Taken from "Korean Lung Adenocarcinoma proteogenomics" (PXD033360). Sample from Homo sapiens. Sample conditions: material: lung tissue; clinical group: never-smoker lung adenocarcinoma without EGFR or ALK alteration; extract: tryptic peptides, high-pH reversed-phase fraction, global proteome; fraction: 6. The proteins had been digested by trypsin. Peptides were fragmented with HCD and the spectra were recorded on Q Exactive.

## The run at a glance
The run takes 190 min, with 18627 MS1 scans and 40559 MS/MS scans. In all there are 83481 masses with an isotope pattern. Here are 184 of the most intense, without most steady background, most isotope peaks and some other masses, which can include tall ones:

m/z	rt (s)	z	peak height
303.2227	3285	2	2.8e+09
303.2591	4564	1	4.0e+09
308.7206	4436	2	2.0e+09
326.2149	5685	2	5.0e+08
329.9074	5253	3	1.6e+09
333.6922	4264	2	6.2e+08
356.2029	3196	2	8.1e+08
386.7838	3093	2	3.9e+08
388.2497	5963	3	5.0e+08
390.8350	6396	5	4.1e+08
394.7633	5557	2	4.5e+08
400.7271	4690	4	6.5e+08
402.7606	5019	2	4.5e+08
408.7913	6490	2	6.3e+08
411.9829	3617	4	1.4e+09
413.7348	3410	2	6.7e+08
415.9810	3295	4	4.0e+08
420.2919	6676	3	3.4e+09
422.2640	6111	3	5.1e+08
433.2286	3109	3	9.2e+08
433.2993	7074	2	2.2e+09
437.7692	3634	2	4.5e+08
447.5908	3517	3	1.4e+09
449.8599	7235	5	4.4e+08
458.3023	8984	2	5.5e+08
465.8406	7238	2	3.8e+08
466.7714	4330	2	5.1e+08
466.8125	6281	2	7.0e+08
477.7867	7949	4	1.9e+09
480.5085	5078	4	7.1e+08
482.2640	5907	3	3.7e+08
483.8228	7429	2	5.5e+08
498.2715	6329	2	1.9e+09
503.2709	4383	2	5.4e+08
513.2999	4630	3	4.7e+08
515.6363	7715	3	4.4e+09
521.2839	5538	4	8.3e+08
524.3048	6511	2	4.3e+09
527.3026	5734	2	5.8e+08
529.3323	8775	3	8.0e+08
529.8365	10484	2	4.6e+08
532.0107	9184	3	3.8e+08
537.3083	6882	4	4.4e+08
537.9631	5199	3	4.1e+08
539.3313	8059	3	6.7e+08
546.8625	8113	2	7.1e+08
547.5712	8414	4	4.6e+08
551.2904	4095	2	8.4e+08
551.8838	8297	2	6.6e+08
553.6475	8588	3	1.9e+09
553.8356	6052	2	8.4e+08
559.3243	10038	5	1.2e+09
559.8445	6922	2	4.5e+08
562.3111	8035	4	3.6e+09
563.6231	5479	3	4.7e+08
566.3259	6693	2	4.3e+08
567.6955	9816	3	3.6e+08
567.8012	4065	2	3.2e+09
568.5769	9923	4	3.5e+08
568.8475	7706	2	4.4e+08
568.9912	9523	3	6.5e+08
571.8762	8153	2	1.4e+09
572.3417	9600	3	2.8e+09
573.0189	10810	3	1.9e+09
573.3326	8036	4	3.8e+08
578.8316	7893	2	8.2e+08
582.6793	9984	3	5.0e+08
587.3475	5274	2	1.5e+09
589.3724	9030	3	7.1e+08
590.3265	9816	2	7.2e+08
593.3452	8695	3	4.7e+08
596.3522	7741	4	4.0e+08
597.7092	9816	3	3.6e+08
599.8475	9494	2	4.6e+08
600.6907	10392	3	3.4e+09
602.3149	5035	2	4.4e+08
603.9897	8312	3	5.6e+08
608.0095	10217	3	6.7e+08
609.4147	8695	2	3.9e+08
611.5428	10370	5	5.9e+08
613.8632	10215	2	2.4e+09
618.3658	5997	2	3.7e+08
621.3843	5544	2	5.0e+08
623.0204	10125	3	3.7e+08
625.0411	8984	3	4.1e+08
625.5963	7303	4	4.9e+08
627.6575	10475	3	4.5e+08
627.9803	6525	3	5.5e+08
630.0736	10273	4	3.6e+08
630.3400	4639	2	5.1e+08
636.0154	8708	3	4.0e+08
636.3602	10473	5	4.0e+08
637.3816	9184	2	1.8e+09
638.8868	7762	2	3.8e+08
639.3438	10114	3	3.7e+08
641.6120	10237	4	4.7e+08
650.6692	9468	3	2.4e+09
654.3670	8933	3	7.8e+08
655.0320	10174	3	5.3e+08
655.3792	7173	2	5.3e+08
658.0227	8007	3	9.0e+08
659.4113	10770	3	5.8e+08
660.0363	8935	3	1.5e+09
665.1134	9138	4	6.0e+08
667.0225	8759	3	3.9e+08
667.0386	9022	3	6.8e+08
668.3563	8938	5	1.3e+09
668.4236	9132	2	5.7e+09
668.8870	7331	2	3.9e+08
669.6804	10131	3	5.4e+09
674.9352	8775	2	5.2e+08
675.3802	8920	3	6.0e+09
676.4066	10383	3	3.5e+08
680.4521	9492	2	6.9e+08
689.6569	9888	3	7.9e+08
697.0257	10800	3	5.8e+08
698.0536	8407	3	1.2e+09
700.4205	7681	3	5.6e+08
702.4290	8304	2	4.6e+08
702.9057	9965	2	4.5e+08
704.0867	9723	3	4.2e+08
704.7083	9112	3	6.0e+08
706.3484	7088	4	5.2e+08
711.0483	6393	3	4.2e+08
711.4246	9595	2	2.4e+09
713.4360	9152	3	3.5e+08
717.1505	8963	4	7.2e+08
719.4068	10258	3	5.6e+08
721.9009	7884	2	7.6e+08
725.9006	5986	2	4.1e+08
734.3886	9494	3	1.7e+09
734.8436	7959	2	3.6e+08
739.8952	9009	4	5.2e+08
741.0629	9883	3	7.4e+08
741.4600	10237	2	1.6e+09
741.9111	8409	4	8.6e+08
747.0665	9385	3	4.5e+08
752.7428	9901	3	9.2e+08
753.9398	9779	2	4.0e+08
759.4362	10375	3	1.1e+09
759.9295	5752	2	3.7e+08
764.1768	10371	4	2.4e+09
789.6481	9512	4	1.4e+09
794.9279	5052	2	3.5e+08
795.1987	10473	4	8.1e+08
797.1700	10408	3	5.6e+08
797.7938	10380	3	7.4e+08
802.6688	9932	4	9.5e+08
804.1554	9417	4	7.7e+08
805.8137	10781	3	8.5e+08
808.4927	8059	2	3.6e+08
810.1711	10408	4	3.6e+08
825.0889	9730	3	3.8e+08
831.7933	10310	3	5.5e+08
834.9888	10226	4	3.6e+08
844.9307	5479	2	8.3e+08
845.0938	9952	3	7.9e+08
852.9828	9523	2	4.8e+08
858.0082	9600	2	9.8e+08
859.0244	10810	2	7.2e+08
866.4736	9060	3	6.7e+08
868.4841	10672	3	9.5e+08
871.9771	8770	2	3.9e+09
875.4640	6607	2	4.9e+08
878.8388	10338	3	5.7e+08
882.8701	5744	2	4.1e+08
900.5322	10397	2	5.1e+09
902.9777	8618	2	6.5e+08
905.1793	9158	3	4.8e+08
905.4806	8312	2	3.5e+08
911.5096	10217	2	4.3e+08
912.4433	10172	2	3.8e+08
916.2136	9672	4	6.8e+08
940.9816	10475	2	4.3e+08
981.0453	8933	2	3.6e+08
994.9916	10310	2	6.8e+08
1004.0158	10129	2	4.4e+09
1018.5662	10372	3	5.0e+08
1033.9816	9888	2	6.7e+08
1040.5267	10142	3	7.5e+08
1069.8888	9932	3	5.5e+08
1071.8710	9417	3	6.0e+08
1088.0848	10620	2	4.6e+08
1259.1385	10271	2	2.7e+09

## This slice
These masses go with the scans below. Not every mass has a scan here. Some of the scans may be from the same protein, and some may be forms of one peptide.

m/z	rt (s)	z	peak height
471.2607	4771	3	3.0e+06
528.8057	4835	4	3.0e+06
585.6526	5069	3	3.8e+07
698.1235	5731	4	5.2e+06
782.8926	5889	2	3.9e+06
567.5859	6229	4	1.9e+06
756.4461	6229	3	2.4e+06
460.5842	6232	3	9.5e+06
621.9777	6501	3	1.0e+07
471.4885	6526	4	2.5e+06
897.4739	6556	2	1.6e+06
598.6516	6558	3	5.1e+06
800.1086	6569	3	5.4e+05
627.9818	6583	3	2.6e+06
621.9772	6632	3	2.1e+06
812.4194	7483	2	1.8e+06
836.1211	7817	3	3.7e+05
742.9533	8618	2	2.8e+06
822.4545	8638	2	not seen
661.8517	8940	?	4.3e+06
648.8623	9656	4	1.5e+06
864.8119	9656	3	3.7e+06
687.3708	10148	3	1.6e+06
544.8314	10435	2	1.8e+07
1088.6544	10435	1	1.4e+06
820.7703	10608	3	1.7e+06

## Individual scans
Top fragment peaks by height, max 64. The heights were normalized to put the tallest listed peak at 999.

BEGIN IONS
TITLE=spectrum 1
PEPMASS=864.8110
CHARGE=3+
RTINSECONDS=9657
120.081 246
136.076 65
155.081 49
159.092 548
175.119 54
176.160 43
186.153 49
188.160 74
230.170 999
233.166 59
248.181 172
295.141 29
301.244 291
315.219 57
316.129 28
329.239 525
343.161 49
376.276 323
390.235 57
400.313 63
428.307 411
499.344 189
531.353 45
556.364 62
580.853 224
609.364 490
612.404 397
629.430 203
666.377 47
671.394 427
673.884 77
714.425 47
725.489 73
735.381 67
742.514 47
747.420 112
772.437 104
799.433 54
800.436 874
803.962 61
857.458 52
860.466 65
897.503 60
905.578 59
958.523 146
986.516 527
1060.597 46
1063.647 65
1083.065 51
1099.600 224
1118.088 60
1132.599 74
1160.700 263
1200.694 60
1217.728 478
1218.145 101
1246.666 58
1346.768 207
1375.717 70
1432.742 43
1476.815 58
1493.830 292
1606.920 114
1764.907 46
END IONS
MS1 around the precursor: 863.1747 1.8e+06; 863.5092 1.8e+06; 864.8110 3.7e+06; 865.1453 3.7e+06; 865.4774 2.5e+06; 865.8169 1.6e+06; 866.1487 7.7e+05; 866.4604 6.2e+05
Call: [+229.1629]-VVAGDEWLFEGPGTYIPRK[+229.1629]
Chance of being right: 0.99
Protein: Major vault protein (MVP, Q14764)
Annotation:
376.276 → y1 +K[+229.1629]
629.430 → y3 +PR
315.219 → y3++
742.514 → y4 +I
905.578 → y5 +Y
1063.647 → y7 +GT
1160.700 → y8 +P
580.853 → y8++
1217.728 → y9 +G
609.364 → y9++
1346.768 → y10 +E
673.884 → y10++
1493.830 → y11 +F
747.420 → y11++
1606.920 → y12 +L
803.962 → y12++
1083.065 → y17++
1132.599 → y18++ +V
329.239 → b1 +[+229.1629]-V
428.307 → b2 +V
499.344 → b3 +A
556.364 → b4 +G
671.394 → b5 +D
800.436 → b6 +E
986.516 → b7 +W
1099.600 → b8 +L
1246.666 → b9 +F
1375.717 → b10 +E
1432.742 → b11 +G
612.404 → y3-NH3
725.489 → y4-NH3
1200.694 → y9-NH3
1476.815 → y11-NH3
301.244 → a1
400.313 → a2
772.437 → a6
958.523 → a7
155.081 → internal GP
316.129 → internal EW
343.161 → internal VAGD
120.081 → Imm-F
136.076 → Imm-Y
159.092 → Imm-W
230.170 → intact tag

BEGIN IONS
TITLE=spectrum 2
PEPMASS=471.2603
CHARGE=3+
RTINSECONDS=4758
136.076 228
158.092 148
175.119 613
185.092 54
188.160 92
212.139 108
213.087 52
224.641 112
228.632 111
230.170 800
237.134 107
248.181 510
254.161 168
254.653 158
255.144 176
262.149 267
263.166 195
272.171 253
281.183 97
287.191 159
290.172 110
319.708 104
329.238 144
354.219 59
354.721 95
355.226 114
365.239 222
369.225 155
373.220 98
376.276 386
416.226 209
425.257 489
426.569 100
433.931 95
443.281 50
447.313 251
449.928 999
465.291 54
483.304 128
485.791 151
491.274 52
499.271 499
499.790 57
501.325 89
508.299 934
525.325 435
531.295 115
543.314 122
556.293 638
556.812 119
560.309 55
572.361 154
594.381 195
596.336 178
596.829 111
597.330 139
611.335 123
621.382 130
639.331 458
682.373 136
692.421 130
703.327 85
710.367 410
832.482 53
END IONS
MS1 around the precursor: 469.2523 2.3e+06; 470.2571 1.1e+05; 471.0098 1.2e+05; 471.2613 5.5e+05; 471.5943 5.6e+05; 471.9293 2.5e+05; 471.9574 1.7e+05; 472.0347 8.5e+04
Call: [+229.1629]-GPDGM[+15.9949]ALPRPR
Chance of being right: 0.99
Protein: Major vault protein (MVP, Q14764)
Annotation:
175.119 → y1 +R
272.171 → y2 +P
525.325 → y4 +PR
263.166 → y4++
319.708 → y5++ +L
355.226 → y6++ +A
287.191 → b1 +[+229.1629]-G
499.271 → b3 +PD
556.293 → b4 +G
703.327 → b5 +M[+15.9949]
158.092 → y1-NH3
254.161 → y2-H2O
255.144 → y2-NH3
508.299 → y4-NH3
254.653 → y4-NH3++
621.382 → y5-NH3
692.421 → y6-NH3
639.331 → b5-CH4SO
710.367 → b6-CH4SO
449.928 → prec-CH4SO+++
230.170 → intact tag

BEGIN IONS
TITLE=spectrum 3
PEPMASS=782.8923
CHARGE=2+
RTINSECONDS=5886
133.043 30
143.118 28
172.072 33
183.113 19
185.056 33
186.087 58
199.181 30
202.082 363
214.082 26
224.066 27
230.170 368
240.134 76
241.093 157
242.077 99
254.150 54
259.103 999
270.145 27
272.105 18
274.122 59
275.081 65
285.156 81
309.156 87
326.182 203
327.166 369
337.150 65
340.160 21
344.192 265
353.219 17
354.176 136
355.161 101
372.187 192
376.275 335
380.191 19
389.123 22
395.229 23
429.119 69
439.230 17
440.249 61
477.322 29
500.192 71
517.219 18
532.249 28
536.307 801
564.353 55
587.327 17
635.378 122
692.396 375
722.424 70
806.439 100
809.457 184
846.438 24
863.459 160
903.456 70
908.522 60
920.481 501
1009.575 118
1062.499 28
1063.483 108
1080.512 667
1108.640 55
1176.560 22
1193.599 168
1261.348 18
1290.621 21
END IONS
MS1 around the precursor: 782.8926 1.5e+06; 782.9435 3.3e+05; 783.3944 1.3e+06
Call: SNGLIC[+57.0215]GGNGVC[+57.0215]K[+229.1629]
Chance of being right: 0.99
Protein: Integrin beta-1 (ITGB1, P05556)
Annotation:
376.275 → y1 +K[+229.1629]
536.307 → y2 +C[+57.0215]
635.378 → y3 +V
692.396 → y4 +G
806.439 → y5 +N
863.459 → y6 +G
920.481 → y7 +G
1080.512 → y8 +C[+57.0215]
1193.599 → y9 +I
202.082 → b2 +SN
259.103 → b3 +G
372.187 → b4 +L
846.438 → y6-NH3
903.456 → y7-NH3
1063.483 → y8-NH3
532.249 → y8-NH3++
1176.560 → y9-NH3
185.056 → b2-NH3
241.093 → b3-H2O
242.077 → b3-NH3
354.176 → b4-H2O
355.161 → b4-NH3
344.192 → a4
172.072 → internal NG
274.122 → internal IC[+57.0215]
275.081 → internal C[+57.0215]GG
285.156 → internal NGL
389.123 → internal C[+57.0215]GGN
133.043 → Imm-C(cam)
230.170 → intact tag

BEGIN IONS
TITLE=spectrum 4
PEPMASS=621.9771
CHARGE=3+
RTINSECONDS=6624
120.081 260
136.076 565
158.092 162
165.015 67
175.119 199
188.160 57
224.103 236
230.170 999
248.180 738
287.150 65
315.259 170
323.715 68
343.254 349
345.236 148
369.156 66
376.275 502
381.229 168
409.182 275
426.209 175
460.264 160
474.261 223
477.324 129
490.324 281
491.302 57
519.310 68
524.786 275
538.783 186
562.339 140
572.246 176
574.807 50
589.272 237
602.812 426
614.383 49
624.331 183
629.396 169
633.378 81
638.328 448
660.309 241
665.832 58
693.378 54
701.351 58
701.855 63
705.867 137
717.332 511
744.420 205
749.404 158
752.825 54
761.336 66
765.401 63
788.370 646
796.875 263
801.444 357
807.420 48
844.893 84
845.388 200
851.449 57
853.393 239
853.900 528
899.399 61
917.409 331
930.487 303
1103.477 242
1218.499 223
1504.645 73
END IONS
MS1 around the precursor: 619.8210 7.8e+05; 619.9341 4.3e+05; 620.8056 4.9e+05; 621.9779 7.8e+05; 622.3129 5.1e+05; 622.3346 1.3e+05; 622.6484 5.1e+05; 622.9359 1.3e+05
Call: [+229.1629]-IFRDGEEAGAYD[-18.0106]GPR
Chance of being right: 0.90
Protein: Protein disulfide-isomerase A3 (PDIA3, P30101)
Annotation:
175.119 → y1 +R
426.209 → y4 +D[-18.0106]GP
589.272 → y5 +Y
660.309 → y6 +A
717.332 → y7 +G
788.370 → y8 +A
917.409 → y9 +E
1103.477 → y11 +GE
1218.499 → y12 +D
761.336 → y14++ +FR
343.254 → b1 +[+229.1629]-I
490.324 → b2 +F
323.715 → b3++ +R
381.229 → b4++ +D
474.261 → b6++ +GE
538.783 → b7++ +E
602.812 → b9++ +AG
638.328 → b10++ +A
796.875 → b13++ +YD[-18.0106]G
158.092 → y1-NH3
409.182 → y4-NH3
572.246 → y5-NH3
899.399 → y9-H2O
1504.645 → y14-NH3
752.825 → y14-NH3++
629.396 → b3-NH3
744.420 → b4-NH3
801.444 → b5-NH3
930.487 → b6-NH3
315.259 → a1
120.081 → Imm-F
136.076 → Imm-Y
230.170 → intact tag

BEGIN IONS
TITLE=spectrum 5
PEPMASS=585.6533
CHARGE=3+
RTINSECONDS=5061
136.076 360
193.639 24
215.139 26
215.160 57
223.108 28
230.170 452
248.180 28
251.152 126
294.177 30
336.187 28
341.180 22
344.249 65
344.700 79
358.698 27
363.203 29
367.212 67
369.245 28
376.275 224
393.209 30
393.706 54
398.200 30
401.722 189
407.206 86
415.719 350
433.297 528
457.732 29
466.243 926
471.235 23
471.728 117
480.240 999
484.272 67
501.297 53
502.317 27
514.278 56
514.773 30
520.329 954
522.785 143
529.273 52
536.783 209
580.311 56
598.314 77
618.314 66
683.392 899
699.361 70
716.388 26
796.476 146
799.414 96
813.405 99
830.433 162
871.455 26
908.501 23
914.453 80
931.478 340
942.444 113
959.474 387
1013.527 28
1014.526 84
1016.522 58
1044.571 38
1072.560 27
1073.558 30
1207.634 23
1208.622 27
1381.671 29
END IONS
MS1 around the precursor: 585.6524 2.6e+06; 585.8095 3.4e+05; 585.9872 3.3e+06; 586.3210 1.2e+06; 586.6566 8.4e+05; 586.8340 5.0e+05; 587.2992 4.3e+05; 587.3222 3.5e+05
Call: [+229.1629]-RDNTNEIYSGK[+229.1629]
Chance of being right: 0.99
Protein: Integrin beta-1 (ITGB1, P05556)
Annotation:
376.275 → y1 +K[+229.1629]
433.297 → y2 +G
520.329 → y3 +S
683.392 → y4 +Y
796.476 → y5 +I
193.639 → b1++ +[+229.1629]-R
501.297 → b2 +D
251.152 → b2++
716.388 → b4 +NT
358.698 → b4++
830.433 → b5 +N
415.719 → b5++
959.474 → b6 +E
480.240 → b6++
1072.560 → b7 +I
536.783 → b7++
618.314 → b8++ +Y
502.317 → y3-H2O
484.272 → b2-NH3
598.314 → b3-NH3
699.361 → b4-NH3
813.405 → b5-NH3
407.206 → b5-NH3++
942.444 → b6-NH3
471.235 → b6-H2O++
471.728 → b6-NH3++
931.478 → a6
136.076 → Imm-Y
230.170 → intact tag
1073.558 → b7 13C

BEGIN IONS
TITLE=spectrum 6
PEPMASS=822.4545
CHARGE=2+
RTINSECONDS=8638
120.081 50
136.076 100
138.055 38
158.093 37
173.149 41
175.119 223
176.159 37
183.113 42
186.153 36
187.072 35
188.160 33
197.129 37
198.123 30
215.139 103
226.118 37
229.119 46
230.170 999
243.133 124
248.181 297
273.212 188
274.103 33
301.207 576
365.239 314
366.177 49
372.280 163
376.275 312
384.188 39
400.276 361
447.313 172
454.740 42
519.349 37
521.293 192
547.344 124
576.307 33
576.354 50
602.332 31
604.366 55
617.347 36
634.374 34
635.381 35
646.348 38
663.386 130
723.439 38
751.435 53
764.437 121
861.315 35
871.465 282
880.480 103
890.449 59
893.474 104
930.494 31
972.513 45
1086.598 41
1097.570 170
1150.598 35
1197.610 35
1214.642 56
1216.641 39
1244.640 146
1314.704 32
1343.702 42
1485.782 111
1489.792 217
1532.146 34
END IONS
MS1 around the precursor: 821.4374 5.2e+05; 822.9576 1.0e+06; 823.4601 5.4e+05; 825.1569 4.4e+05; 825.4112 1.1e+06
Call: [+229.1629]-AVFGFETSEAK[+229.1629]
Chance of being right: 0.99
Protein: Major vault protein (MVP, Q14764)
Annotation:
376.275 → y1 +K[+229.1629]
447.313 → y2 +A
576.354 → y3 +E
663.386 → y4 +S
764.437 → y5 +T
893.474 → y6 +E
1097.570 → y8 +GF
1244.640 → y9 +F
1343.702 → y10 +V
301.207 → b1 +[+229.1629]-A
400.276 → b2 +V
547.344 → b3 +F
604.366 → b4 +G
751.435 → b5 +F
880.480 → b6 +E
1197.610 → b9 +TSE
273.212 → a1
372.280 → a2
519.349 → a3
723.439 → a5
120.081 → Imm-F
230.170 → intact tag

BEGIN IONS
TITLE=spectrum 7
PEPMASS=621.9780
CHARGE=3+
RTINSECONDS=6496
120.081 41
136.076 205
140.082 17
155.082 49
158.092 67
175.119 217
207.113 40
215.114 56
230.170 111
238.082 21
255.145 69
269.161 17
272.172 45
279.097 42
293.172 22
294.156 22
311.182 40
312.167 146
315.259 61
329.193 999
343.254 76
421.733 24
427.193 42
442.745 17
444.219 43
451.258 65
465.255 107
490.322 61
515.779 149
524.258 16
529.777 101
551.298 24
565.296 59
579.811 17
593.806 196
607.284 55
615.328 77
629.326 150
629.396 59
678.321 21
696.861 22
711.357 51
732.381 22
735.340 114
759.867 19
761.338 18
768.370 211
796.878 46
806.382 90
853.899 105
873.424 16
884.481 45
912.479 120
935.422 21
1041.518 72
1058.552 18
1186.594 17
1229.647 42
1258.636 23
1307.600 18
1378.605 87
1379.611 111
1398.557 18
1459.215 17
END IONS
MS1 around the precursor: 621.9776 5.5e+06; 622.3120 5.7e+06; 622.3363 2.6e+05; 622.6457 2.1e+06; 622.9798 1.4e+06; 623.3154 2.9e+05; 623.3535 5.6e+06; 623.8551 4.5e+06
The same precursor as scan 4, but 2 min earlier. A modification may sit on another residue here, which would move the fragments between the two sites. Shared peaks include that scan's b1, b2, b13++, y1 and y14++.
Call: [+229.1629]-IFRD[-18.0106]GEEAGAYDGPR
Chance of being right: 0.60
Other candidates: [+229.1629]-IFRDGE[-18.0106]EAGAYDGPR 0.30
Same sequence; the site is what is uncertain.
Protein: Protein disulfide-isomerase A3 (PDIA3, P30101)
Annotation, assuming the first:
175.119 → y1 +R
272.172 → y2 +P
329.193 → y3 +G
444.219 → y4 +D
607.284 → y5 +Y
678.321 → y6 +A
735.340 → y7 +G
806.382 → y8 +A
935.422 → y9 +E
761.338 → y14++
343.254 → b1 +[+229.1629]-I
490.322 → b2 +F
465.255 → b6++
1058.552 → b7 +E
529.777 → b7++
565.296 → b8++ +A
1186.594 → b9 +G
593.806 → b9++
629.326 → b10++ +A
768.370 → b12++ +YD
796.878 → b13++ +G
158.092 → y1-NH3
255.145 → y2-NH3
311.182 → y3-H2O
312.167 → y3-NH3
427.193 → y4-NH3
629.396 → b3-NH3
912.479 → b6-NH3
1041.518 → b7-NH3
315.259 → a1
155.082 → internal GP
279.097 → internal YD
120.081 → Imm-F
136.076 → Imm-Y
230.170 → intact tag

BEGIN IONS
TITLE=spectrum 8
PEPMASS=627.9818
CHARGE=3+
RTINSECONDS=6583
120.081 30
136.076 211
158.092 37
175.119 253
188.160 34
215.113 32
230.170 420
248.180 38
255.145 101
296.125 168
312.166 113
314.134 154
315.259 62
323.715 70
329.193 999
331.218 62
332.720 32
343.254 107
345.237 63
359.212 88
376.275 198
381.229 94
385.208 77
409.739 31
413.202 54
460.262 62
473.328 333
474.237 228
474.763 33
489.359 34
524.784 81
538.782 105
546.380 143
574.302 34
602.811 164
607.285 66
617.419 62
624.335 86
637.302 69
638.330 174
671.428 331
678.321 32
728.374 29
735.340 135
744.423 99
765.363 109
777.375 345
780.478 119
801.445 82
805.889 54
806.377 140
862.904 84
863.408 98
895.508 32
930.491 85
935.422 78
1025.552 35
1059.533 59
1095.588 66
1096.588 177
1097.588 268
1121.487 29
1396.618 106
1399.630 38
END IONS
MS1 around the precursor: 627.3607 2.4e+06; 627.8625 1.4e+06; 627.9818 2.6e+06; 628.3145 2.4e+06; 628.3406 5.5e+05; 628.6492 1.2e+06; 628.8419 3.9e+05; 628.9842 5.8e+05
Relative to scan 4, the neutral mass is about 18.01 Da heavier. Recurring here: that scan's b1, b3++, b4++, b7++, b9++, b10++ and y1. Shifted by that mass, divided by the ion's charge: that scan's b13++ to 805.889, y5 to 607.285, y6 to 678.321, y7 to 735.340, y8 to 806.377.
Call: [+229.1629]-IFRDGEEAGAYDGPR
Chance of being right: 0.99
Protein: Protein disulfide-isomerase A3 (PDIA3, P30101)
Annotation:
175.119 → y1 +R
329.193 → y3 +GP
607.285 → y5 +YD
678.321 → y6 +A
735.340 → y7 +G
806.377 → y8 +A
935.422 → y9 +E
1121.487 → y11 +GE
343.254 → b1 +[+229.1629]-I
323.715 → b3++ +FR
381.229 → b4++ +D
409.739 → b5++ +G
538.782 → b7++ +EE
574.302 → b8++ +A
602.811 → b9++ +G
638.330 → b10++ +A
777.375 → b12++ +YD
805.889 → b13++ +G
158.092 → y1-NH3
255.145 → y2-NH3
312.166 → y3-NH3
744.423 → b4-NH3
801.445 → b5-NH3
930.491 → b6-NH3
1059.533 → b7-NH3
315.259 → a1
120.081 → Imm-F
136.076 → Imm-Y
230.170 → intact tag
Probable second peptide in the scan: [+229.1629]-EDYAGLK[+229.1629] [z=2] - y1 376.275, b2 474.237, y2 489.359, y3 546.380, y4 617.419, b3 637.302, b5 765.363, y5 780.478, y6 895.508

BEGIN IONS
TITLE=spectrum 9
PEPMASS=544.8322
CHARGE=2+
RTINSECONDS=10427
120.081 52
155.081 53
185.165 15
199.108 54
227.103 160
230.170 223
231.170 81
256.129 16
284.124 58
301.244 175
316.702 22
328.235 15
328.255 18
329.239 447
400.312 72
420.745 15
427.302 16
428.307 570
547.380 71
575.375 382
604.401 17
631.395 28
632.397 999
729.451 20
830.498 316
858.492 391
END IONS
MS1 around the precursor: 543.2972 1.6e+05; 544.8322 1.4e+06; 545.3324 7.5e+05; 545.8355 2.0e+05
Call: [+229.1629]-VVFGPELV
Chance of being right: 0.99
Protein: Major vault protein (MVP, Q14764)
Annotation:
231.170 → y2 +LV
329.239 → b1 +[+229.1629]-V
428.307 → b2 +V
575.375 → b3 +F
632.397 → b4 +G
729.451 → b5 +P
858.492 → b6 +E
301.244 → a1
400.312 → a2
547.380 → a3
604.401 → a4
830.498 → a6
155.081 → internal GP
199.108 → internal PE-CO
227.103 → internal PE
284.124 → internal GPE
120.081 → Imm-F
230.170 → intact tag

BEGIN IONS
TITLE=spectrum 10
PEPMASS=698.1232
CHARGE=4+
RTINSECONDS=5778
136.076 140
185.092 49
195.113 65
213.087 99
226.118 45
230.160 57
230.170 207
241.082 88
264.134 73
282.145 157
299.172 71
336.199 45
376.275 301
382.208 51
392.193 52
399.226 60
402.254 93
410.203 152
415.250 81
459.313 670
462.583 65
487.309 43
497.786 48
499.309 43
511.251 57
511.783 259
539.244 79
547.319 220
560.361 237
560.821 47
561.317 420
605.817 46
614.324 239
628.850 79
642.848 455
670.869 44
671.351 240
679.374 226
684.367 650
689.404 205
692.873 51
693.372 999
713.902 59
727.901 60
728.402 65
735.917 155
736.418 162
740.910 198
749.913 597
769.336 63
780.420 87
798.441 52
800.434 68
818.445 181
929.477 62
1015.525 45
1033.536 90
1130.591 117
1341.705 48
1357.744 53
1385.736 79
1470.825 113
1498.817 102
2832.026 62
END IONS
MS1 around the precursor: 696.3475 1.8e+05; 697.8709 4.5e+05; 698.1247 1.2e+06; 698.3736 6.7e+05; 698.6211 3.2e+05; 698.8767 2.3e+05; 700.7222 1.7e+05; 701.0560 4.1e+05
Call: [+229.1629]-GQPREPQVYTLPPSQEEM[+15.9949]TK[+229.1629]
Chance of being right: 0.90
Protein: Immunoglobulin heavy constant gamma 4 (IGHG4, P01861)
Annotation:
376.275 → y1 +K[+229.1629]
415.250 → b2 +[+229.1629]-GQ
399.226 → b5++ +PRE
511.783 → b7++ +PQ
561.317 → b8++ +V
642.848 → b9++ +Y
1385.736 → b10 +T
693.372 → b10++
1498.817 → b11 +L
749.913 → b11++
798.441 → b12++ +P
459.313 → y2-H2O
230.160 → y2-H2O++
560.361 → y3-CH4SO
689.404 → y4-CH4SO
818.445 → y5-CH4SO
1033.536 → y7-CH4SO
1130.591 → y8-CH4SO
780.420 → b5-NH3
684.367 → b10-H2O++
740.910 → b11-H2O++
1357.744 → a10
1470.825 → a11
185.092 → internal PS
195.113 → internal PP
226.118 → internal QP
264.134 → internal PPS-H2O
282.145 → internal PPS
410.203 → internal PPSQ
539.244 → internal PPSQE
136.076 → Imm-Y
230.170 → intact tag

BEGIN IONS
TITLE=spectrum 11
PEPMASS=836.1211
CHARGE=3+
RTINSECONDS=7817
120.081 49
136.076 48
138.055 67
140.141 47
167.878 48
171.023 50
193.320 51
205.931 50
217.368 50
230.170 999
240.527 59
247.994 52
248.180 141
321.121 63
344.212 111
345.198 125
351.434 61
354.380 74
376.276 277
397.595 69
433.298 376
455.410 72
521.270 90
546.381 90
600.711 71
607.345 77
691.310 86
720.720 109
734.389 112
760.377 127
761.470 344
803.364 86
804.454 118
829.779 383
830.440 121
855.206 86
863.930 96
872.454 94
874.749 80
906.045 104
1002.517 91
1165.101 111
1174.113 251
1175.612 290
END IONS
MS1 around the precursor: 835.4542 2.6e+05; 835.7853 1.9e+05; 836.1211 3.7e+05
Call: no reliable match

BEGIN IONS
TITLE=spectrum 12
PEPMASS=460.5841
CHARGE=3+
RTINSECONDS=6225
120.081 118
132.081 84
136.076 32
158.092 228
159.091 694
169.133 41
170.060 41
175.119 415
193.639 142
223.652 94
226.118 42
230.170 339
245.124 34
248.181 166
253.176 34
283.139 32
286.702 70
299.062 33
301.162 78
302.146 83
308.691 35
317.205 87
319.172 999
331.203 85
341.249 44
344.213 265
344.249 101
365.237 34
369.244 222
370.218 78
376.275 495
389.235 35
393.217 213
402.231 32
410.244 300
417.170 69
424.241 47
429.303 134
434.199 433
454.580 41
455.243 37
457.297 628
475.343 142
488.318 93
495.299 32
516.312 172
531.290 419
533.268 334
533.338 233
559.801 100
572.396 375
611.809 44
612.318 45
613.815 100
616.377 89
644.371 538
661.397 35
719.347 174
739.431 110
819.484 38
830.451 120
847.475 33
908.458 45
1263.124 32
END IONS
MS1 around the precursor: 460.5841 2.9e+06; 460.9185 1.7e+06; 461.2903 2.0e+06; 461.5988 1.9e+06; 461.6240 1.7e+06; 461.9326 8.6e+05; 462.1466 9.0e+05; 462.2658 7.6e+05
Call: [+229.1629]-RFQWVDGSR
Chance of being right: 0.99
Protein: Bone marrow proteoglycan (PRG2, P13727)
Annotation:
175.119 → y1 +R
319.172 → y3 +GS
434.199 → y4 +D
533.268 → y5 +V
719.347 → y6 +W
283.139 → y7+++ +Q
193.639 → b1++ +[+229.1629]-R
533.338 → b2 +F
661.397 → b3 +Q
331.203 → b3++
847.475 → b4 +W
424.241 → b4++
531.290 → b6++ +VD
559.801 → b7++ +G
158.092 → y1-NH3
245.124 → y2-NH3
301.162 → y3-H2O
302.146 → y3-NH3
417.170 → y4-NH3
516.312 → b2-NH3
644.371 → b3-NH3
830.451 → b4-NH3
819.484 → a4
454.580 → prec-H2O+++
120.081 → Imm-F
159.091 → Imm-W
230.170 → intact tag

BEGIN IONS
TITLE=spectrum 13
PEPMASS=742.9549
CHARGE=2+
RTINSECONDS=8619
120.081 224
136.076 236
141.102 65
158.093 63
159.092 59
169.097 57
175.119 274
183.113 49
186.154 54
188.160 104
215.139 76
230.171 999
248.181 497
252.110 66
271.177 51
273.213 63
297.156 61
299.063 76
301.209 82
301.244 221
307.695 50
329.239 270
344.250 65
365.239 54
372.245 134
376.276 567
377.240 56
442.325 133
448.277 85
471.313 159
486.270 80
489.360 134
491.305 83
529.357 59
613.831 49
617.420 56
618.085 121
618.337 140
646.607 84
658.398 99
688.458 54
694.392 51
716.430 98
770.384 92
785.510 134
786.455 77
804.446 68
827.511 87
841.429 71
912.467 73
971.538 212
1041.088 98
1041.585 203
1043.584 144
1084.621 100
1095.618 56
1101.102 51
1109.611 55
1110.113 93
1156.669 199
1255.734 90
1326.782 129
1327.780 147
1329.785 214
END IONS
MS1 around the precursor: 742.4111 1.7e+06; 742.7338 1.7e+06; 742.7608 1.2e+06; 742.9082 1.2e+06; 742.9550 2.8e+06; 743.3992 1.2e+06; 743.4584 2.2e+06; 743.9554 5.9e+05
Call: [+229.1629]-VLSEQQGLLLR
Chance of being right: 0.99
Protein: Major vault protein (MVP, Q14764)
Annotation:
175.119 → y1 +R
827.511 → y7
1043.584 → y9 +SE
1156.669 → y10 +L
329.239 → b1 +[+229.1629]-V
442.325 → b2 +L
529.357 → b3 +S
658.398 → b4 +E
786.455 → b5 +Q
971.538 → b7 +QG
1084.621 → b8 +L
158.093 → y1-NH3
271.177 → y2-NH3
301.244 → a1
230.171 → intact tag

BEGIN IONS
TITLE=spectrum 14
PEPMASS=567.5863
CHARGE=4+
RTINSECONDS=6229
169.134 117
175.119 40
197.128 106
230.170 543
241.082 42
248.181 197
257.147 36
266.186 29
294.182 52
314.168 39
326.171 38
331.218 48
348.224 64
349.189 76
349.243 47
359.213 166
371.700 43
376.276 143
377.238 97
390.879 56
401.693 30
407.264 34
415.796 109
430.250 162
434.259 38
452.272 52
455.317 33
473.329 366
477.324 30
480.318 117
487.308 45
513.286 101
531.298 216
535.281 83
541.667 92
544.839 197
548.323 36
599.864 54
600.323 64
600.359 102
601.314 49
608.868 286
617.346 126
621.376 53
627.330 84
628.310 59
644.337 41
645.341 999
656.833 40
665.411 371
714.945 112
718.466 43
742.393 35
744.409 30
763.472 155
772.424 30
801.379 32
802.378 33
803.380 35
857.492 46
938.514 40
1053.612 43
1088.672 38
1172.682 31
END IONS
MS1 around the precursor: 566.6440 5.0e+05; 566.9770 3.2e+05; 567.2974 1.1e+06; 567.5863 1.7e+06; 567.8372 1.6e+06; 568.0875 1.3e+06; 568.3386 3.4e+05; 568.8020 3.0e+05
Call: [+229.1629]-EATNPPVIQEEK[+229.1629]PK[+229.1629]
Chance of being right: 0.99
Protein: Protein disulfide-isomerase A3 (PDIA3, P30101)
Annotation:
376.276 → y1 +K[+229.1629]
473.329 → y2 +P
415.796 → y3++ +K[+229.1629]
480.318 → y4++ +E
1088.672 → y5 +E
544.839 → y5++
608.868 → y6++ +Q
665.411 → y7++ +I
714.945 → y8++ +V
763.472 → y9++ +P
541.667 → y10+++ +P
359.213 → b1 +[+229.1629]-E
430.250 → b2 +A
531.298 → b3 +T
645.341 → b4 +N
742.393 → b5 +P
938.514 → b7 +PV
455.317 → y2-H2O
599.864 → y6-H2O++
600.359 → y6-NH3++
513.286 → b3-H2O
627.330 → b4-H2O
628.310 → b4-NH3
331.218 → a1
617.346 → a4
169.134 → internal PV-CO
197.128 → internal PV
294.182 → internal PPV
407.264 → internal PPVI
487.308 → internal EK[+229.1629]
744.409 → internal QEEK[+229.1629]
230.170 → intact tag

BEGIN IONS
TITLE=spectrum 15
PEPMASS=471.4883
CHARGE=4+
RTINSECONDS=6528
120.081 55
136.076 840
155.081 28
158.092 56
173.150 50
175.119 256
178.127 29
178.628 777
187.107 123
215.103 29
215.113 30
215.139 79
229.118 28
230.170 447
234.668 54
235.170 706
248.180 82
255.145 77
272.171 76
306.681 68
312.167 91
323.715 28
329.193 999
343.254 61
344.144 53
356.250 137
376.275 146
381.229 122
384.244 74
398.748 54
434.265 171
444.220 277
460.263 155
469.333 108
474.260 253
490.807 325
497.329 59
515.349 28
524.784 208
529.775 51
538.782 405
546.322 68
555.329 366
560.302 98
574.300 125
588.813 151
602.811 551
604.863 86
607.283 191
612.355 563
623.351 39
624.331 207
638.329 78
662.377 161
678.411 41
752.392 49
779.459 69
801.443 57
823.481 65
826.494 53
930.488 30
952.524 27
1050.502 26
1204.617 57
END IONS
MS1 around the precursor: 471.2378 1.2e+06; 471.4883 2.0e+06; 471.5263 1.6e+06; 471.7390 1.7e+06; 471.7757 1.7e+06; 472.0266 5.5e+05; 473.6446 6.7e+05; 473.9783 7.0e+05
Call: [+229.1629]-IFRDGEEAGAYDGPR via the M+1 peak
Chance of being right: 0.99
Protein: Protein disulfide-isomerase A3 (PDIA3, P30101)
Annotation:
175.119 → y1 +R
272.171 → y2 +P
329.193 → y3 +G
444.220 → y4 +D
607.283 → y5 +Y
343.254 → b1 +[+229.1629]-I
323.715 → b3++ +FR
381.229 → b4++ +D
474.260 → b6++ +GE
538.782 → b7++ +E
574.300 → b8++ +A
1204.617 → b9 +G
602.811 → b9++
638.329 → b10++ +A
158.092 → y1-NH3
255.145 → y2-NH3
312.167 → y3-NH3
801.443 → b5-NH3
930.488 → b6-NH3
529.775 → b7-H2O++
155.081 → internal GP
120.081 → Imm-F
136.076 → Imm-Y
230.170 → intact tag

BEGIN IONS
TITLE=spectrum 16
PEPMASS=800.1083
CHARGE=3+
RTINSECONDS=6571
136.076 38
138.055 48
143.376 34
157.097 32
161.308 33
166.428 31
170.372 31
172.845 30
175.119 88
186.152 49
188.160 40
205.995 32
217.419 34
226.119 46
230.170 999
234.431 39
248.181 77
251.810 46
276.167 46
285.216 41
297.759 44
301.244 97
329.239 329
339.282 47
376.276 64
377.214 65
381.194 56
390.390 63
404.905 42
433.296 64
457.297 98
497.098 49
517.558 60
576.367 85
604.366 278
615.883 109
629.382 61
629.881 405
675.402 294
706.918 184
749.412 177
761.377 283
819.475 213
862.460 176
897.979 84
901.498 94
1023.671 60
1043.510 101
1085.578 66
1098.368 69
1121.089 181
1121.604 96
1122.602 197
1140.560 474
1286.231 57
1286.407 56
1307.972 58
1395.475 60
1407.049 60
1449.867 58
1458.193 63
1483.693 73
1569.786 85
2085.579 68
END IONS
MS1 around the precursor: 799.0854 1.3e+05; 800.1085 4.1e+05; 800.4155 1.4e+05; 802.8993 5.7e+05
Call: [+229.1629]-VQFAPEK[+229.1629]PGPQPSAETTR
Chance of being right: 0.99
Protein: Beta-arrestin-2 (ARRB2, P32121)
Annotation:
175.119 → y1 +R
276.167 → y2 +T
377.214 → y3 +T
761.377 → y7
381.194 → y7++
1043.510 → y10 +GPQ
1140.560 → y11 +P
749.412 → y12++ +K[+229.1629]
862.460 → y14++ +PE
897.979 → y15++ +A
329.239 → b1 +[+229.1629]-V
457.297 → b2 +Q
604.366 → b3 +F
675.402 → b4 +A
901.498 → b6 +PE
629.881 → b7++ +K[+229.1629]
706.918 → b9++ +PG
819.475 → b11++ +PQ
301.244 → a1
576.367 → a3
226.119 → internal PQ
230.170 → intact tag

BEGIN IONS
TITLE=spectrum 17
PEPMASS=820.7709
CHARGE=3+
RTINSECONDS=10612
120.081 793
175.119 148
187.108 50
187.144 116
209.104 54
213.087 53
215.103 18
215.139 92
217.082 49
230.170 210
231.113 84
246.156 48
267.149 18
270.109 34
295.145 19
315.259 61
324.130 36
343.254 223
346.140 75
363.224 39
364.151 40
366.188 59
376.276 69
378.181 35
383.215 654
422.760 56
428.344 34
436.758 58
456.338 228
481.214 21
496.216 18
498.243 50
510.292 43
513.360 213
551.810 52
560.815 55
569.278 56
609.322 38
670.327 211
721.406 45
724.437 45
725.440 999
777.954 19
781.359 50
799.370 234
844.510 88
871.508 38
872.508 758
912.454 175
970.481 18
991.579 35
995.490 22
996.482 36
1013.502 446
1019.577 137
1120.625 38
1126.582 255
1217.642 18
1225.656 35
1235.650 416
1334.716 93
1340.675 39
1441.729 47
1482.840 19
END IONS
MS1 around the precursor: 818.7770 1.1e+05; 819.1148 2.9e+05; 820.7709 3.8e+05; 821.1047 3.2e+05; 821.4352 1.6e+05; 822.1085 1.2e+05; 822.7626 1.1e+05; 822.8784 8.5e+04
Call: [+229.1629]-LLGPDFFTDVITIETADHAR
Chance of being right: 0.99
Protein: Major vault protein (MVP, Q14764)
Annotation:
175.119 → y1 +R
246.156 → y2 +A
383.215 → y3 +H
498.243 → y4 +D
569.278 → y5 +A
670.327 → y6 +T
799.370 → y7 +E
912.454 → y8 +I
1013.502 → y9 +T
1126.582 → y10 +I
1225.656 → y11 +V
1340.675 → y12 +D
1441.729 → y13 +T
343.254 → b1 +[+229.1629]-L
456.338 → b2 +L
513.360 → b3 +G
725.440 → b5 +PD
872.508 → b6 +F
1019.577 → b7 +F
1120.625 → b8 +T
1235.650 → b9 +D
1334.716 → b10 +V
366.188 → y3-NH3
481.214 → y4-NH3
781.359 → y7-H2O
995.490 → y9-H2O
996.482 → y9-NH3
1217.642 → b9-H2O
315.259 → a1
428.344 → a2
844.510 → a6
991.579 → a7
187.108 → internal DV-CO
187.144 → internal IT-CO
209.104 → internal HA
213.087 → internal PD
215.103 → internal DV
215.139 → internal IT
217.082 → internal TD
267.149 → internal FF-CO
270.109 → internal GPD
295.145 → internal FF
324.130 → internal ADH
346.140 → internal FTD-H2O
364.151 → internal FTD
120.081 → Imm-F
230.170 → intact tag

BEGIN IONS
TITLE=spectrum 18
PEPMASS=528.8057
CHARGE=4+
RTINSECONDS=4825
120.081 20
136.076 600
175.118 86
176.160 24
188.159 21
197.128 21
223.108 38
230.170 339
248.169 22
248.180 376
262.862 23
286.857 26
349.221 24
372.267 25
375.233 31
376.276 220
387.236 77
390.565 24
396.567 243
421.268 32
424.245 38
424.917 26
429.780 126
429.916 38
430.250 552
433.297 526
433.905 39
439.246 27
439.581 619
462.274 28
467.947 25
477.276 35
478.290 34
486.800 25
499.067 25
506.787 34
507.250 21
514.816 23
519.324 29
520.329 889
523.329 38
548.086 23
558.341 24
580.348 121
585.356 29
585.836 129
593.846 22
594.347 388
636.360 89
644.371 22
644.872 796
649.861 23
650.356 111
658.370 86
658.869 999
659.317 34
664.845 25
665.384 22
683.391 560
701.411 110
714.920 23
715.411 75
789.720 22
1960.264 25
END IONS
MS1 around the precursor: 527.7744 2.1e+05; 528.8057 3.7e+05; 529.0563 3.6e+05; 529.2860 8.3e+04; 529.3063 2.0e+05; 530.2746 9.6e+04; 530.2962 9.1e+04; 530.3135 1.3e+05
Relative to scan 5, this peptide measures about 357.26 Da heavier. Shared peaks include scan 5's y1, y2, y3 and y4. Moved by the same mass, divided by the ion's charge: that scan's b1++ to 372.267 (b2++ here), b2++ to 429.780 (b3++ here), b5++ to 594.347 (b6++ here), b6++ to 658.869 (b7++ here), b7++ to 715.411 (b8++ here).
Call: [+229.1629]-K[+229.1629]RDNTNEIYSGK[+229.1629]
Chance of being right: 0.99
Protein: Integrin beta-1 (ITGB1, P05556)
Annotation:
376.276 → y1 +K[+229.1629]
433.297 → y2 +G
520.329 → y3 +S
683.391 → y4 +Y
372.267 → b2++ +[+229.1629]-K[+229.1629]R
429.780 → b3++ +D
286.857 → b3+++
486.800 → b4++ +N
594.347 → b6++ +TN
396.567 → b6+++
658.869 → b7++ +E
439.581 → b7+++
715.411 → b8++ +I
477.276 → b8+++
665.384 → y4-H2O
421.268 → b3-NH3++
478.290 → b4-NH3++
585.836 → b6-NH3++
649.861 → b7-H2O++
650.356 → b7-NH3++
136.076 → Imm-Y
230.170 → intact tag

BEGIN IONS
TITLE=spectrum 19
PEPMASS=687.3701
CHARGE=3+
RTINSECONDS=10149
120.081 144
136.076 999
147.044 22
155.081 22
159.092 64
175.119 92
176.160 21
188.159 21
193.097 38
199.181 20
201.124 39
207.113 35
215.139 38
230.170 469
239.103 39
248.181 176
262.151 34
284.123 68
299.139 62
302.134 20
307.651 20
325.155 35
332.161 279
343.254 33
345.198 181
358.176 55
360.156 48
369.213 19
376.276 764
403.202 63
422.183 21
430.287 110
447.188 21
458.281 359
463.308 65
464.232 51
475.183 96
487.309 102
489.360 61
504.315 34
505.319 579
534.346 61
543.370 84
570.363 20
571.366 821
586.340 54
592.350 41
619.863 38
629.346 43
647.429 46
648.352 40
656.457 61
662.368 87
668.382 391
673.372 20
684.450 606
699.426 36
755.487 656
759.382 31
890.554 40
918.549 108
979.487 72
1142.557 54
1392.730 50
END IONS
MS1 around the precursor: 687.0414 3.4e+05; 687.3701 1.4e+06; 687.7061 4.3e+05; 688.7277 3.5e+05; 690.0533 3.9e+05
Call: [+229.1629]-DLLIAYYDVD[-18.0106]YEK[+229.1629]
Chance of being right: 0.55
Other candidates: [+229.1629]-DLLIAYYD[-18.0106]VDYEK[+229.1629] 0.30
Same sequence; the site is what is uncertain.
Protein: Protein disulfide-isomerase A3 (PDIA3, P30101)
Annotation, assuming the first:
376.276 → y1 +K[+229.1629]
505.319 → y2 +E
668.382 → y3 +Y
979.487 → y6 +DVD[-18.0106]
1142.557 → y7 +Y
345.198 → b1 +[+229.1629]-D
458.281 → b2 +L
571.366 → b3 +L
684.450 → b4 +I
755.487 → b5 +A
918.549 → b6 +Y
1392.730 → b10
487.309 → y2-H2O
430.287 → a2
543.370 → a3
656.457 → a4
890.554 → a6
360.156 → internal VD[-18.0106]Y
475.183 → internal YDVD[-18.0106]
136.076 → Imm-Y
230.170 → intact tag

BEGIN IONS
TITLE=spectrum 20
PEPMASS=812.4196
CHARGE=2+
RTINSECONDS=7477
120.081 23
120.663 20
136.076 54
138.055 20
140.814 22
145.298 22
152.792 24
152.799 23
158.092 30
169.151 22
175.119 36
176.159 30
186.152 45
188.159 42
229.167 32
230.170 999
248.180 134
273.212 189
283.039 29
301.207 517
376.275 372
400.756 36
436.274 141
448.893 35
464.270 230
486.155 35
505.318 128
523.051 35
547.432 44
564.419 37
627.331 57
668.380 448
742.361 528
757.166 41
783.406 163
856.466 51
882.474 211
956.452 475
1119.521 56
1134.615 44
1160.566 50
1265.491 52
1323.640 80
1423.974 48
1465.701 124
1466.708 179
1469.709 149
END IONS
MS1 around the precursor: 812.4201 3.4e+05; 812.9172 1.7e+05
Call: [+229.1629]-AYYDVDYEK[+229.1629]
Chance of being right: 0.99
Protein: Protein disulfide-isomerase A3 (PDIA3, P30101)
Annotation:
376.275 → y1 +K[+229.1629]
505.318 → y2 +E
668.380 → y3 +Y
783.406 → y4 +D
882.474 → y5 +V
1160.566 → y7 +YD
1323.640 → y8 +Y
301.207 → b1 +[+229.1629]-A
464.270 → b2 +Y
627.331 → b3 +Y
742.361 → b4 +D
956.452 → b6 +VD
1119.521 → b7 +Y
273.212 → a1
436.274 → a2
136.076 → Imm-Y
230.170 → intact tag

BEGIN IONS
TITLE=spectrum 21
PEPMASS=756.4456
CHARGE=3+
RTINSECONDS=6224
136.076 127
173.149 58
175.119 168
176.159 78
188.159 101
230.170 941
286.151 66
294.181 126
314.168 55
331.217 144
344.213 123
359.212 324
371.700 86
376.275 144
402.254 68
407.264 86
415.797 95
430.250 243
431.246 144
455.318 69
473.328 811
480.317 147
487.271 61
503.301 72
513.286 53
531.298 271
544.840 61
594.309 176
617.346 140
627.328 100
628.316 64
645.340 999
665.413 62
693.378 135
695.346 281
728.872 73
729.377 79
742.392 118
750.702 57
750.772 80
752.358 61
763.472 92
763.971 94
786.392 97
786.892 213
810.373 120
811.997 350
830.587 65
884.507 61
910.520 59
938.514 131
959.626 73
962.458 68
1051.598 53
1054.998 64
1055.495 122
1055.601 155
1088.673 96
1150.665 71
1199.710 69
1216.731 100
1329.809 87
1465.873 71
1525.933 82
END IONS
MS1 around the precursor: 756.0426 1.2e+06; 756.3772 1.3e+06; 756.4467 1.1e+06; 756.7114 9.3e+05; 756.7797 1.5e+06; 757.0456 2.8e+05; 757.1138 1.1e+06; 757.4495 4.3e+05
The same neutral mass as scan 14, in a different charge state and at about the same time. Recurring here: scan 14's y1, y2, y3++, y4++, y5, y5++, y7++ and y9++.
Call: [+229.1629]-EATNPPVIQEEK[+229.1629]PK[+229.1629]
Chance of being right: 0.99
Protein: Protein disulfide-isomerase A3 (PDIA3, P30101)
Annotation:
376.275 → y1 +K[+229.1629]
473.328 → y2 +P
830.587 → y3 +K[+229.1629]
415.797 → y3++
959.626 → y4 +E
480.317 → y4++
1088.673 → y5 +E
544.840 → y5++
1216.731 → y6 +Q
1329.809 → y7 +I
665.413 → y7++
1525.933 → y9 +PV
763.472 → y9++
811.997 → y10++ +P
359.212 → b1 +[+229.1629]-E
430.250 → b2 +A
531.298 → b3 +T
645.340 → b4 +N
742.392 → b5 +P
938.514 → b7 +PV
1051.598 → b8 +I
455.318 → y2-H2O
1199.710 → y6-NH3
513.286 → b3-H2O
627.328 → b4-H2O
628.316 → b4-NH3
331.217 → a1
402.254 → a2
503.301 → a3
617.346 → a4
910.520 → a7
750.772 → prec-NH3+++
294.181 → internal PPV
407.264 → internal PPVI
230.170 → intact tag
763.971 → y9++ 13C

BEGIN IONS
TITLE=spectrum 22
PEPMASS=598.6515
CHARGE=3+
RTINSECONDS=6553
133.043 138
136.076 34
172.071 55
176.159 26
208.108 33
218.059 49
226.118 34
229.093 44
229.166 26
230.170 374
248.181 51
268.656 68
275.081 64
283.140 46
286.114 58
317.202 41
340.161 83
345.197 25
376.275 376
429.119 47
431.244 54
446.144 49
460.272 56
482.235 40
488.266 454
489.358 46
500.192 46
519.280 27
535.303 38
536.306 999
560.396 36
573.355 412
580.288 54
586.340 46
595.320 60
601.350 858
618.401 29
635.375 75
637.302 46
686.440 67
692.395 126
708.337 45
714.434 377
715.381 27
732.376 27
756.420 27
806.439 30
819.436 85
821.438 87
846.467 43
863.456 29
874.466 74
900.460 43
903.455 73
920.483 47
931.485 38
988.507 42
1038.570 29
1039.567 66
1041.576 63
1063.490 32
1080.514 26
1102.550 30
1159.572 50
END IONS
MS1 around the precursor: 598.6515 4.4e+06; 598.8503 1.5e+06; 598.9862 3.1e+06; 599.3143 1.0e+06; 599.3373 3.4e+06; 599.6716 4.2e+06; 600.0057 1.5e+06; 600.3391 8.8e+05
Compared with scan 3, this peptide measures about 229.16 Da heavier. Shared peaks include scan 3's y1, y2, y3, y4, y5, y6, y7 and y8. Moved by the same mass: scan 3's b2 to 431.244, b3 to 488.266, b4 to 601.350.
Call: [+229.1629]-SNGLIC[+57.0215]GGNGVC[+57.0215]K[+229.1629]
Chance of being right: 0.99
Protein: Integrin beta-1 (ITGB1, P05556)
Annotation:
376.275 → y1 +K[+229.1629]
536.306 → y2 +C[+57.0215]
268.656 → y2++
635.375 → y3 +V
692.395 → y4 +G
806.439 → y5 +N
863.456 → y6 +G
920.483 → y7 +G
1080.514 → y8 +C[+57.0215]
317.202 → b1 +[+229.1629]-S
431.244 → b2 +N
488.266 → b3 +G
601.350 → b4 +L
714.434 → b5 +I
874.466 → b6 +C[+57.0215]
931.485 → b7 +G
988.507 → b8 +G
1102.550 → b9 +N
1159.572 → b10 +G
519.280 → y2-NH3
903.455 → y7-NH3
1063.490 → y8-NH3
460.272 → a3
573.355 → a4
686.440 → a5
846.467 → a6
172.071 → internal NG
218.059 → internal C[+57.0215]G
229.093 → internal GGN
275.081 → internal C[+57.0215]GG
286.114 → internal GGNG
133.043 → Imm-C(cam)
230.170 → intact tag

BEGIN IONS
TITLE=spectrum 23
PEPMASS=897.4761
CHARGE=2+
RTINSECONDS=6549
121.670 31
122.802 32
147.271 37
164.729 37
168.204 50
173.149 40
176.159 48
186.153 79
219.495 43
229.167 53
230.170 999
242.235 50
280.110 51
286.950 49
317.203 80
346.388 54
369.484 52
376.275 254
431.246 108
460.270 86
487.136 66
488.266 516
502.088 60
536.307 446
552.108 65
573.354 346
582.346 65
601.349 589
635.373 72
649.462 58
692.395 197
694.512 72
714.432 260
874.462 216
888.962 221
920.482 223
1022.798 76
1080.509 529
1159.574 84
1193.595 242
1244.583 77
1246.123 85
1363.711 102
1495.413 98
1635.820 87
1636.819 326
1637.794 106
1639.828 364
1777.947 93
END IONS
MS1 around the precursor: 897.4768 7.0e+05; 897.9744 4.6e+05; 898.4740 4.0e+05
The same neutral mass as scan 22, at another charge and at about the same time. Recurring here: scan 22's b6, b10, y1, y2, y3, y4, y7 and y8.
Call: [+229.1629]-SNGLIC[+57.0215]GGNGVC[+57.0215]K[+229.1629]
Chance of being right: 0.99
Protein: Integrin beta-1 (ITGB1, P05556)
Annotation:
376.275 → y1 +K[+229.1629]
536.307 → y2 +C[+57.0215]
635.373 → y3 +V
692.395 → y4 +G
920.482 → y7 +GGN
1080.509 → y8 +C[+57.0215]
1193.595 → y9 +I
1363.711 → y11 +GL
317.203 → b1 +[+229.1629]-S
431.246 → b2 +N
488.266 → b3 +G
601.349 → b4 +L
714.432 → b5 +I
874.462 → b6 +C[+57.0215]
1159.574 → b10
460.270 → a3
573.354 → a4
888.962 → prec-NH3++
230.170 → intact tag

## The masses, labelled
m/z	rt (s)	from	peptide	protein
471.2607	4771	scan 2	[+229.1629]-GPDGM[+15.9949]ALPRPR	MVP
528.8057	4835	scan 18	[+229.1629]-K[+229.1629]RDNTNEIYSGK[+229.1629]	ITGB1
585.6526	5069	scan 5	[+229.1629]-RDNTNEIYSGK[+229.1629]	ITGB1
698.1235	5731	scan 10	[+229.1629]-GQPREPQVYTLPPSQEEM[+15.9949]TK[+229.1629]	IGHG4
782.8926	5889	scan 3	SNGLIC[+57.0215]GGNGVC[+57.0215]K[+229.1629]	ITGB1
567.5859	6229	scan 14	[+229.1629]-EATNPPVIQEEK[+229.1629]PK[+229.1629]	PDIA3
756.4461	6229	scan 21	[+229.1629]-EATNPPVIQEEK[+229.1629]PK[+229.1629]	PDIA3
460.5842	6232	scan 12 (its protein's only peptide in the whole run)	[+229.1629]-RFQWVDGSR	PRG2 (rests on one peptide)
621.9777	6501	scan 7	[+229.1629]-IFRD[-18.0106]GEEAGAYDGPR (site uncertain)	PDIA3
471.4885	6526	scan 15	[+229.1629]-IFRDGEEAGAYDGPR via the M+1 peak	PDIA3
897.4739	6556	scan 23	[+229.1629]-SNGLIC[+57.0215]GGNGVC[+57.0215]K[+229.1629]	ITGB1
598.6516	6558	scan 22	[+229.1629]-SNGLIC[+57.0215]GGNGVC[+57.0215]K[+229.1629]	ITGB1
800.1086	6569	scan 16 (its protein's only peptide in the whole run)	[+229.1629]-VQFAPEK[+229.1629]PGPQPSAETTR	ARRB2 (rests on one peptide)
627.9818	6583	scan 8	[+229.1629]-IFRDGEEAGAYDGPR	PDIA3
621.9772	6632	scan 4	[+229.1629]-IFRDGEEAGAYD[-18.0106]GPR	PDIA3
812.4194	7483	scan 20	[+229.1629]-AYYDVDYEK[+229.1629]	PDIA3
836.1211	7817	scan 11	unlabelled	-
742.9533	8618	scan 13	[+229.1629]-VLSEQQGLLLR	MVP
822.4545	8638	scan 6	[+229.1629]-AVFGFETSEAK[+229.1629]	MVP
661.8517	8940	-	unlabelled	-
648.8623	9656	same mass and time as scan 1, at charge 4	[+229.1629]-VVAGDEWLFEGPGTYIPRK[+229.1629]	MVP
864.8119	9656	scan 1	[+229.1629]-VVAGDEWLFEGPGTYIPRK[+229.1629]	MVP
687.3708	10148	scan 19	[+229.1629]-DLLIAYYDVD[-18.0106]YEK[+229.1629] (site uncertain)	PDIA3
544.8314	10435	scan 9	[+229.1629]-VVFGPELV	MVP
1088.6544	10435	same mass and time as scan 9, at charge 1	[+229.1629]-VVFGPELV	MVP
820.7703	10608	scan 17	[+229.1629]-LLGPDFFTDVITIETADHAR	MVP

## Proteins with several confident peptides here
- Scans 1, 2, 6, 9, 13 and 17: 6 peptides of Major vault protein (MVP, Q14764). These scans cover residues 137-155, 325-335, 480-487, 517-536 and 602-623 of its 893 residues.
- Scans 3, 5, 18, 22 and 23: 3 peptides of Integrin beta-1 (ITGB1, P05556). These scans cover residues 540-551 and 563-575 of its 798 residues.
- Scans 4, 7, 8, 14, 15, 19, 20 and 21: 4 peptides of Protein disulfide-isomerase A3 (PDIA3, P30101). These scans cover residues 105-119, 259-271 and 483-496 of its 505 residues.